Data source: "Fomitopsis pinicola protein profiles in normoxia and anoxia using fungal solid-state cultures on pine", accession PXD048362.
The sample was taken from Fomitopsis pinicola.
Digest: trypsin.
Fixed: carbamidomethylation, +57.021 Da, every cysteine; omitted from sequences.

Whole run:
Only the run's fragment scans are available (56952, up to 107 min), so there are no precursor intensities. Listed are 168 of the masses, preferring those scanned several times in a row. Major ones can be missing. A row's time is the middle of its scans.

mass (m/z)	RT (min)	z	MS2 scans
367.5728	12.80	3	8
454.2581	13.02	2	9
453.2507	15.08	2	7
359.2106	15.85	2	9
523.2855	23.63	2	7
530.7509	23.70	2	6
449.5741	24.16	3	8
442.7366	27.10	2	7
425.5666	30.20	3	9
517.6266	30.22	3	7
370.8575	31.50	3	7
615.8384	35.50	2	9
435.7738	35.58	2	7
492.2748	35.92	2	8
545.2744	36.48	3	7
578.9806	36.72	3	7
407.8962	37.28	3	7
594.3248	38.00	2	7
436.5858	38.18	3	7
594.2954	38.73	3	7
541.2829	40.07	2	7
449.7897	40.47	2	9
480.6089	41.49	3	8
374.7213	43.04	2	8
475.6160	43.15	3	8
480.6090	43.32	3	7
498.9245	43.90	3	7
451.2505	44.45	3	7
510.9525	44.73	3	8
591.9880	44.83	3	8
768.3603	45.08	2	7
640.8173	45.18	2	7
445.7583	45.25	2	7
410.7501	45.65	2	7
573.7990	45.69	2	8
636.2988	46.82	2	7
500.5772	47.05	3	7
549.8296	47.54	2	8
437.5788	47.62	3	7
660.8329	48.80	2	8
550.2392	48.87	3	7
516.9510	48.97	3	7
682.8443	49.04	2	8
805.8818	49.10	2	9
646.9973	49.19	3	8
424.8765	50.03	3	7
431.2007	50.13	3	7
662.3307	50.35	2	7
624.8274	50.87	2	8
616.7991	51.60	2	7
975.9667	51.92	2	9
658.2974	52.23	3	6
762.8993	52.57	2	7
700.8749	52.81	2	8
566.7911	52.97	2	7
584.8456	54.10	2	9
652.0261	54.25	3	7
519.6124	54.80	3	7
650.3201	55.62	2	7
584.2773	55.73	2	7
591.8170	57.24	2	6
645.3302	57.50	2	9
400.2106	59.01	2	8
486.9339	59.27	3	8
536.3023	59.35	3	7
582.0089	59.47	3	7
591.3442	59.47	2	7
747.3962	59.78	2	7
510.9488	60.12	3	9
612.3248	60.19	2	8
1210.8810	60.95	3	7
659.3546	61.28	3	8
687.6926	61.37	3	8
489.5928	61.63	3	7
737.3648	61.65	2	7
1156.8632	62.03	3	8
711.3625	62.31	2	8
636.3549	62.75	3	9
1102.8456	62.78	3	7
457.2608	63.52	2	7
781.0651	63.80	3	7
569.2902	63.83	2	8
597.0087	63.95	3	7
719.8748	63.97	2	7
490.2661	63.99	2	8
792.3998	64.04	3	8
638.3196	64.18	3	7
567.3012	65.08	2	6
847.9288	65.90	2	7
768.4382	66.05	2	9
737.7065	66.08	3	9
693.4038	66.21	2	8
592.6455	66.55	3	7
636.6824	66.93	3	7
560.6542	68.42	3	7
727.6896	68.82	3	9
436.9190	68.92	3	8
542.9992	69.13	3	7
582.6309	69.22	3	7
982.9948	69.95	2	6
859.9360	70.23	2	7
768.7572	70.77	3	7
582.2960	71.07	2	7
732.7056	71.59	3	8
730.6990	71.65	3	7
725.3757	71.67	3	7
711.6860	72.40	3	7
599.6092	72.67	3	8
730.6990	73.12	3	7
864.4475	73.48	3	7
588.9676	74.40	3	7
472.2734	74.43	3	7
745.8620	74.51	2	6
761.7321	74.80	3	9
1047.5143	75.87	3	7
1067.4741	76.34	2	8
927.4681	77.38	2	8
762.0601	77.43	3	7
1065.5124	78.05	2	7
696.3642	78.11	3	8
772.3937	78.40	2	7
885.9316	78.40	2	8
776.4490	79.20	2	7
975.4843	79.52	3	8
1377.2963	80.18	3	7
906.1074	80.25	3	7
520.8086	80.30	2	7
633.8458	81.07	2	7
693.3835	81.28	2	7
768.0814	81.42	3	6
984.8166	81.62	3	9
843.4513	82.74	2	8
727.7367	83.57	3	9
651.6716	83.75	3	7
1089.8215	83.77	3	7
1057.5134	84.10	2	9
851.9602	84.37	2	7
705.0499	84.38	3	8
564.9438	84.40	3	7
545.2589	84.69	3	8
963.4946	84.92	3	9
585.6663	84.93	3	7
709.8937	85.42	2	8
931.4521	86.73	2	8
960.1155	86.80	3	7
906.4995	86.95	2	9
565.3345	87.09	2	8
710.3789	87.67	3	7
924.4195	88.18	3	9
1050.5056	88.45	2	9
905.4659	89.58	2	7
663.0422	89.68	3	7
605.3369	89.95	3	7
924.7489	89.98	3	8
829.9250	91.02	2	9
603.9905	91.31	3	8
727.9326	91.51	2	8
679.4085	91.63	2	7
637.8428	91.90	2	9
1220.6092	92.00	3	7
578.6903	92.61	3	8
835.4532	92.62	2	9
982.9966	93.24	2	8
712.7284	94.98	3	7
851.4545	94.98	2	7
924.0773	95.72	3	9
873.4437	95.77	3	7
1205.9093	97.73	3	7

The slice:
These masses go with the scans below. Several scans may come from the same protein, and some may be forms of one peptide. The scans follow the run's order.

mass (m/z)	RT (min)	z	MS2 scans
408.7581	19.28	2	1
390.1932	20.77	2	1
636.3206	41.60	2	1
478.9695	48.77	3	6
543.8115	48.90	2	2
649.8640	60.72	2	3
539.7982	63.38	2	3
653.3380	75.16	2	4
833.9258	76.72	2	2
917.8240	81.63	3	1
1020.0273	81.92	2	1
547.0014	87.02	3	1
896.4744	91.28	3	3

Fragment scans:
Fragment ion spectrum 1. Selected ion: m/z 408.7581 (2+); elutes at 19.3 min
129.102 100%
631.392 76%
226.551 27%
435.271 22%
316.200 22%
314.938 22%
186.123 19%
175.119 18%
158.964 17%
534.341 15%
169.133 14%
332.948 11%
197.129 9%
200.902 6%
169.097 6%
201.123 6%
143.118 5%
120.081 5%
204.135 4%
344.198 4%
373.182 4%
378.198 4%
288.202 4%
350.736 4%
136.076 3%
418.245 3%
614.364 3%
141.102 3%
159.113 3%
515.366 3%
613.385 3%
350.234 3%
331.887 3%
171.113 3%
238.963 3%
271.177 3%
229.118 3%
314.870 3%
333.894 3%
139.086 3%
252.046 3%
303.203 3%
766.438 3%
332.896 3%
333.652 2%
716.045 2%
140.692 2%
Candidate sequences:
1) GKPVFIR (0.90)
Source protein: Cytochrome b-c1 complex subunit Rieske, mitochondrial (FOMPIDRAFT_1022014, S8FT46, Fomitopsis schrenkii)
Labelled peaks:
* 120.081 = imm. F
* 169.097 = b2-NH3
* 169.133 = internal PV-CO
* 175.119 = y1
* 186.123 = b2
* 197.129 = internal PV
* 271.177 = y2-NH3
* 288.202 = y2
* 316.200 = y5 2+
* 344.198 = internal PVF
* 418.245 = y3-NH3
* 435.271 = y3
* 534.341 = y4
* 614.364 = y5-NH3
* 631.392 = y5

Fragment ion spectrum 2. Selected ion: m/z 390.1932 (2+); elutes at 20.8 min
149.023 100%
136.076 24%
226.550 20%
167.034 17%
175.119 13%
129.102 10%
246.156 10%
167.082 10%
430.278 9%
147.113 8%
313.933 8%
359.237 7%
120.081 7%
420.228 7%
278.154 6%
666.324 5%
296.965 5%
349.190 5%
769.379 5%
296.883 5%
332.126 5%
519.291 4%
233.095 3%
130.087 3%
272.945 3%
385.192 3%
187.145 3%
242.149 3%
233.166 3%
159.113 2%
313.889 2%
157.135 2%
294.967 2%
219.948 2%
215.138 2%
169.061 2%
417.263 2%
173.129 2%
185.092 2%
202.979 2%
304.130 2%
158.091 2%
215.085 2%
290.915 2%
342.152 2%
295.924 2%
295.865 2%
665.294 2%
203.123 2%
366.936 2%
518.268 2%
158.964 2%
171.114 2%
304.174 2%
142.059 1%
Candidate sequences:
1) EMVAAMK (0.90)
Source protein: NAD(P) transhydrogenase, mitochondrial (FOMPIDRAFT_125008, S8ELV9, Fomitopsis schrenkii)
Labelled peaks:
* 129.102 = y1-H2O
* 130.087 = y1-NH3
* 147.113 = y1
* 233.095 = a2
* 278.154 = y2
* 342.152 = b3-H2O
* 349.190 = y3
* 420.228 = y4
* 519.291 = y5

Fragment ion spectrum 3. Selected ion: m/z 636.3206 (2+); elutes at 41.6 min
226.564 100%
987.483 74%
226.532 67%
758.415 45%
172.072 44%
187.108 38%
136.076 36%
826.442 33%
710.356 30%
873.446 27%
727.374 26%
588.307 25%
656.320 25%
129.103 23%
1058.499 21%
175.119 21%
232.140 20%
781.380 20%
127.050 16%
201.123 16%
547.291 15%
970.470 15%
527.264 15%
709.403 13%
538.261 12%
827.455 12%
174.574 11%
Candidate sequences:
1) GNINDGINELGR (0.99)
Source protein: BHLH domain-containing protein (FOMPIDRAFT_1134046, S8EYB1, Fomitopsis schrenkii)
Labelled peaks:
* 172.072 = b2
* 175.119 = y1
* 232.140 = y2
* 588.307 = y5
* 758.415 = y7
* 873.446 = y8
* 987.483 = y9

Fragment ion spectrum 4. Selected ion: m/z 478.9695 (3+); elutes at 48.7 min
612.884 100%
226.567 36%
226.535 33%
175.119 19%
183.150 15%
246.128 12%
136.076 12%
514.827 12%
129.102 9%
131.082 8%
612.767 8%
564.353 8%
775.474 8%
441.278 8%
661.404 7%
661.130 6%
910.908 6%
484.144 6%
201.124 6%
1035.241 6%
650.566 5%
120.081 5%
Candidate sequences:
1) LPPVPRPLPPPVR (0.98)
Source protein: NAD(P) transhydrogenase, mitochondrial (FOMPIDRAFT_125008, S8ELV9, Fomitopsis schrenkii)
Labelled peaks:
* 175.119 = y1
* 183.150 = a2
* 514.827 = y9 2+
* 564.353 = y10 2+
* 612.884 = y11 2+
* 661.404 = y12 2+
* 775.474 = y7

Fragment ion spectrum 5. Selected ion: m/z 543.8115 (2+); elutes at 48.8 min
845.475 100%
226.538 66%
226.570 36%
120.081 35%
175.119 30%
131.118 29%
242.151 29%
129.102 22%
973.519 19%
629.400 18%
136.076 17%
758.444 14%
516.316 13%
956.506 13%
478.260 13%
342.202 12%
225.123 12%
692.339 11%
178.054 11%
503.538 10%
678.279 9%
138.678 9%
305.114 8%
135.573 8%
Candidate sequences:
1) IQSELEVLR (0.99)
Source protein: BHLH domain-containing protein (FOMPIDRAFT_1134046, S8EYB1, Fomitopsis schrenkii)
Labelled peaks:
* 175.119 = y1
* 225.123 = b2-NH3
* 242.151 = b2
* 342.202 = internal LEV
* 478.260 = y8-H2O 2+
* 516.316 = y4
* 629.400 = y5
* 758.444 = y6
* 845.475 = y7
* 956.506 = y8-NH3

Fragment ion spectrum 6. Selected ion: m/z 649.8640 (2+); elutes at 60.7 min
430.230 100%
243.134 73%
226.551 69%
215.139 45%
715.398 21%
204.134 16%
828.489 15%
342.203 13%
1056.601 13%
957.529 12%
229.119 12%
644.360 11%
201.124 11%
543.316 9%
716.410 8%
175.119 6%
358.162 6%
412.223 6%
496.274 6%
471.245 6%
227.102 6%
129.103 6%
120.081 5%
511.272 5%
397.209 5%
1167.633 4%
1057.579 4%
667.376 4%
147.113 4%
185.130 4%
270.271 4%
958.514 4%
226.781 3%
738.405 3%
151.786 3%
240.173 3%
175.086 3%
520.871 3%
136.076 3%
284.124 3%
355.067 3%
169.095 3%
Candidate sequences:
1) IEVELATIPEGK (0.99)
Source protein: Cytochrome b-c1 complex subunit Rieske, mitochondrial (FOMPIDRAFT_1022014, S8FT46, Fomitopsis schrenkii)
Labelled peaks:
* 129.103 = y1-H2O
* 147.113 = y1
* 185.130 = internal LA
* 201.124 = internal EV-CO
* 204.134 = y2
* 215.139 = a2
* 227.102 = internal PE
* 229.119 = internal EV
* 243.134 = b2
* 284.124 = internal PEG
* 342.203 = b3
* 358.162 = internal EVE
* 397.209 = internal IPEG
* 412.223 = y4-H2O
* 430.230 = y4
* 471.245 = b4
* 543.316 = y5
* 644.360 = y6
* 715.398 = y7
* 738.405 = b7-H2O
* 828.489 = y8
* 957.529 = y9
* 1056.601 = y10
* 1167.633 = y11-H2O

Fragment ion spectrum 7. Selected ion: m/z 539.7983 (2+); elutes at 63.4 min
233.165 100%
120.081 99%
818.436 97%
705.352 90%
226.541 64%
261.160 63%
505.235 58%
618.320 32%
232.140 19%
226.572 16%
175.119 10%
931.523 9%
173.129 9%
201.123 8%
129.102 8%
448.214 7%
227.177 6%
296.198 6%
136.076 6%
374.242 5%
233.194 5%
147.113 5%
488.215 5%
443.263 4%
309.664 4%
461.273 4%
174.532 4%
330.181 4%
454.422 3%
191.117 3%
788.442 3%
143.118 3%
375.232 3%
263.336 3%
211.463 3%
Candidate sequences:
1) FLLSIGSEGR (0.99)
Source protein: NAD(P) transhydrogenase, mitochondrial (FOMPIDRAFT_125008, S8ELV9, Fomitopsis schrenkii)
Labelled peaks:
* 120.081 = imm. F
* 173.129 = internal LS-CO
* 175.119 = y1
* 201.123 = internal LS
* 227.177 = internal LL
* 232.140 = y2
* 233.165 = a2
* 261.160 = b2
* 309.664 = y6 2+
* 374.242 = b3
* 443.263 = b4-H2O
* 448.214 = y4
* 461.273 = b4
* 505.235 = y5
* 618.320 = y6
* 705.352 = y7
* 818.436 = y8
* 931.523 = y9

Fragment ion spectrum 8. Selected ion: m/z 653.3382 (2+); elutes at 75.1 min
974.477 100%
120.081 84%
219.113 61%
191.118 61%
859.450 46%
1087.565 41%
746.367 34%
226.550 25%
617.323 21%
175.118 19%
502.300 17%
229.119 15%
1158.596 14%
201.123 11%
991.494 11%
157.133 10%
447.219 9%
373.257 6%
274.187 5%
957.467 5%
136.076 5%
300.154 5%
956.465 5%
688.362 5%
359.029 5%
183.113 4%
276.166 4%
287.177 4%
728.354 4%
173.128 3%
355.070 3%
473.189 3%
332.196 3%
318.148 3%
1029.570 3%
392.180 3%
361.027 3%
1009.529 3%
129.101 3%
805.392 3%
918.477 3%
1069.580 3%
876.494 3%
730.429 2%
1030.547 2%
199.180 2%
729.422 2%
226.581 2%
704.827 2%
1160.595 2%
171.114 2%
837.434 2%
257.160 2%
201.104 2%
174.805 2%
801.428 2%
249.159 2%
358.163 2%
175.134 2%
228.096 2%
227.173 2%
Candidate sequences:
1) FAIDLEDEVVR (0.99)
Source protein: NAD(P) transhydrogenase, mitochondrial (FOMPIDRAFT_125008, S8ELV9, Fomitopsis schrenkii)
Labelled peaks:
* 120.081 = imm. F
* 175.118 = y1
* 191.118 = a2
* 201.104 = b2-H2O
* 201.123 = internal ID-CO
* 219.113 = b2
* 229.119 = internal ID
* 257.160 = y2-NH3
* 274.187 = y2
* 300.154 = internal AID
* 332.196 = b3
* 358.163 = internal DLE
* 373.257 = y3
* 447.219 = b4
* 473.189 = internal DLED
* 502.300 = y4
* 617.323 = y5
* 728.354 = y6-H2O
* 746.367 = y6
* 859.450 = y7
* 956.465 = y8-H2O
* 957.467 = y8-H2O isotope
* 974.477 = y8
* 1087.565 = y9
* 1158.596 = y10

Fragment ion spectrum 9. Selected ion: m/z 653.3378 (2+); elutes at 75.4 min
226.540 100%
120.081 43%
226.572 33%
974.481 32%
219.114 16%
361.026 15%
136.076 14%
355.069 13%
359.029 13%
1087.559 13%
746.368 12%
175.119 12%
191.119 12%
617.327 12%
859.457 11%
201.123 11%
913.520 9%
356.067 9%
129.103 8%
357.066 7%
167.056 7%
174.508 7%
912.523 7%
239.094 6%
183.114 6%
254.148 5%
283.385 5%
Same precursor as scan 8 and at about the same time. Recurring here: that scan's b2, y1, y5, y6, y7, y8 and y9.
Candidate sequences:
1) FAIDLEDEVVR (0.99)
Source protein: NAD(P) transhydrogenase, mitochondrial (FOMPIDRAFT_125008, S8ELV9, Fomitopsis schrenkii)
Labelled peaks:
* 120.081 = imm. F
* 175.119 = y1
* 191.119 = a2
* 219.114 = b2
* 617.327 = y5
* 746.368 = y6
* 859.457 = y7
* 974.481 = y8
* 1087.559 = y9

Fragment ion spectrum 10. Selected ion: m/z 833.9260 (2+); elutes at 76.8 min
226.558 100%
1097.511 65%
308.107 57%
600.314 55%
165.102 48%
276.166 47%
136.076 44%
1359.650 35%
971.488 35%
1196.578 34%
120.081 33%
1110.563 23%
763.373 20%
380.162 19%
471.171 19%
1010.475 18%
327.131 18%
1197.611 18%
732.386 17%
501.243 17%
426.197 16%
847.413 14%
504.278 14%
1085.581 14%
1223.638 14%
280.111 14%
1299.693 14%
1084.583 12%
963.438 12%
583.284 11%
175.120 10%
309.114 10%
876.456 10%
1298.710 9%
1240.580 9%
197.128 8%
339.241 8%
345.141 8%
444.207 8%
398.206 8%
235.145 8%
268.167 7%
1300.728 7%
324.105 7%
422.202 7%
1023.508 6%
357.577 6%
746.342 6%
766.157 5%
Candidate sequences:
1) EGGTVISFLYPNQNK (0.99)
Source protein: NAD(P) transhydrogenase, mitochondrial (FOMPIDRAFT_125008, S8ELV9, Fomitopsis schrenkii)
Labelled peaks:
* 120.081 = imm. F
* 136.076 = imm. Y
* 327.131 = b4-H2O
* 345.141 = b4
* 426.197 = b5-H2O
* 444.207 = b5
* 583.284 = y5-NH3
* 600.314 = y5
* 732.386 = y13-NH3 2+
* 746.342 = y6-NH3
* 763.373 = y6
* 876.456 = y7
* 1023.508 = y8
* 1110.563 = y9
* 1223.638 = y10
Another precursor seems to contribute: FCYVSYDLDLDTR/2 at m/z 833.87, with y1 175.120, y2 276.166, b2 308.107, b3 471.171, y4 504.278, y7 847.413, y8 1010.475, y9 1097.511, y10 1196.578, y11 1359.650

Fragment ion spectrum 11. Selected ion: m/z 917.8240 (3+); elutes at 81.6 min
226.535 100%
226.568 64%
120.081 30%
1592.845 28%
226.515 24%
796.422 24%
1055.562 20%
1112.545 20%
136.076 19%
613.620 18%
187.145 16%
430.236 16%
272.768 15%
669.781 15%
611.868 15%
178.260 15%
Candidate sequences:
1) TLTNVLFGGIGSPAAQSDYKIEGAITK (0.60)
2) something unlisted (0.40)
Source protein: NAD(P) transhydrogenase, mitochondrial (FOMPIDRAFT_125008, S8ELV9, Fomitopsis schrenkii), if the peptide is right
Labelled peaks:
* 120.081 = imm. F
* 136.076 = imm. Y
* 187.145 = a2
* 430.236 = b4
* 796.422 = y15 2+
* 1055.562 = y21 2+

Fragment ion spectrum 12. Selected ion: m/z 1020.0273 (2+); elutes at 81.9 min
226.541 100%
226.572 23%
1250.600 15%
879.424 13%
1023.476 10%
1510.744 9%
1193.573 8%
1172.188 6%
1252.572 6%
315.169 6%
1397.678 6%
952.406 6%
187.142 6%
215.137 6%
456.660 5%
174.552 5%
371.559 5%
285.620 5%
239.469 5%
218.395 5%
Candidate sequences:
1) TLTNVLFGGIGSPAAQSDYK (0.90)
Source protein: NAD(P) transhydrogenase, mitochondrial (FOMPIDRAFT_125008, S8ELV9, Fomitopsis schrenkii)
Labelled peaks:
* 187.142 = a2
* 215.137 = b2
* 315.169 = internal TNV
* 879.424 = y8
* 1023.476 = y10
* 1193.573 = y12
* 1250.600 = y13
* 1397.678 = y14
* 1510.744 = y15

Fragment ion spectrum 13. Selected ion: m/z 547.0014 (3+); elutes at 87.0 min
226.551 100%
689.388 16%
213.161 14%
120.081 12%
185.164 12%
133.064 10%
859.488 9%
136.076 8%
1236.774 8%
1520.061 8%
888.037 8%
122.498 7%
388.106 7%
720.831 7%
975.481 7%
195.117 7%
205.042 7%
Candidate sequences:
1) VLVIGAGVAGLSAIATAR (0.60)
2) something unlisted (0.40)
Source protein: NAD(P) transhydrogenase, mitochondrial (FOMPIDRAFT_125008, S8ELV9, Fomitopsis schrenkii), if the peptide is right
Labelled peaks:
* 185.164 = a2
* 213.161 = b2
* 689.388 = y7
* 859.488 = y9

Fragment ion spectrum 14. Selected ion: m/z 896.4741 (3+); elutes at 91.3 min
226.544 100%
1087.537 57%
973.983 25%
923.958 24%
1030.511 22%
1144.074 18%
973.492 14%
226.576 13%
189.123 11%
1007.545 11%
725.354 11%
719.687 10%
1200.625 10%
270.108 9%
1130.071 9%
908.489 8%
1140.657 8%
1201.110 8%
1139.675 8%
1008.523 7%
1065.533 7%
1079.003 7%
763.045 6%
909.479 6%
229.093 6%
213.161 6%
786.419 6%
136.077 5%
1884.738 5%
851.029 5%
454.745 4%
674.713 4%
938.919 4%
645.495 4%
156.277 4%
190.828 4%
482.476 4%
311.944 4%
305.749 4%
Candidate sequences:
1) KGPAPTNLEVPVHDFDEVNNLLVIG (0.90)
Source protein: Cytochrome b-c1 complex subunit Rieske, mitochondrial (FOMPIDRAFT_1022014, S8FT46, Fomitopsis schrenkii)
Labelled peaks:
* 189.123 = y2
* 454.745 = b9 2+
* 908.489 = b9
* 923.958 = b17 2+
* 973.492 = b18 2+
* 1007.545 = b10
* 1030.511 = b19 2+
* 1079.003 = b20-NH3 2+
* 1087.537 = b20 2+
* 1144.074 = b21 2+
* 1200.625 = b22 2+

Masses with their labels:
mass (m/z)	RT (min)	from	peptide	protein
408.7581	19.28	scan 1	GKPVFIR	Cytochrome b-c1 complex subunit Rieske, mitochondrial (S8FT46)
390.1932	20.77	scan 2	EMVAAMK	NAD(P) transhydrogenase, mitochondrial (S8ELV9)
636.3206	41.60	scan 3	GNINDGINELGR	BHLH domain-containing protein (S8EYB1)
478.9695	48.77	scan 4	LPPVPRPLPPPVR	NAD(P) transhydrogenase, mitochondrial (S8ELV9)
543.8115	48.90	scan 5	IQSELEVLR	BHLH domain-containing protein (S8EYB1)
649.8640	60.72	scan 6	IEVELATIPEGK	Cytochrome b-c1 complex subunit Rieske, mitochondrial (S8FT46)
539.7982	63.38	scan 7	FLLSIGSEGR	NAD(P) transhydrogenase, mitochondrial (S8ELV9)
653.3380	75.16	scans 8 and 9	FAIDLEDEVVR	NAD(P) transhydrogenase, mitochondrial (S8ELV9)
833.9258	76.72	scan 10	EGGTVISFLYPNQNK	NAD(P) transhydrogenase, mitochondrial (S8ELV9)
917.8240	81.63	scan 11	TLTNVLFGGIGSPAAQSDYKIEGAITK (uncertain)	NAD(P) transhydrogenase, mitochondrial (S8ELV9), if the peptide is right
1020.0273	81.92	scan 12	TLTNVLFGGIGSPAAQSDYK	NAD(P) transhydrogenase, mitochondrial (S8ELV9)
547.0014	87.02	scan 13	VLVIGAGVAGLSAIATAR (uncertain)	NAD(P) transhydrogenase, mitochondrial (S8ELV9), if the peptide is right
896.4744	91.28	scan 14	KGPAPTNLEVPVHDFDEVNNLLVIG	Cytochrome b-c1 complex subunit Rieske, mitochondrial (S8FT46)

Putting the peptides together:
- Scans 1, 6 and 14: 3 peptides of Cytochrome b-c1 complex subunit Rieske, mitochondrial (FOMPIDRAFT_1022014, S8FT46, Fomitopsis schrenkii). These scans cover residues 157-168, 176-182 and 256-280 of its 280 residues.
- Scans 2, 4, 7, 8, 9, 10 and 12: 6 peptides of NAD(P) transhydrogenase, mitochondrial (FOMPIDRAFT_125008, S8ELV9, Fomitopsis schrenkii). These scans cover residues 125-139, 310-316, 373-393, 404-416 and 846-865 of its 1042 residues. Scans 11 and 13 may belong here too.
- Scans 3 and 5: 2 peptides of BHLH domain-containing protein (FOMPIDRAFT_1134046, S8EYB1, Fomitopsis schrenkii). These scans cover residues 23-34 and 105-113 of its 200 residues.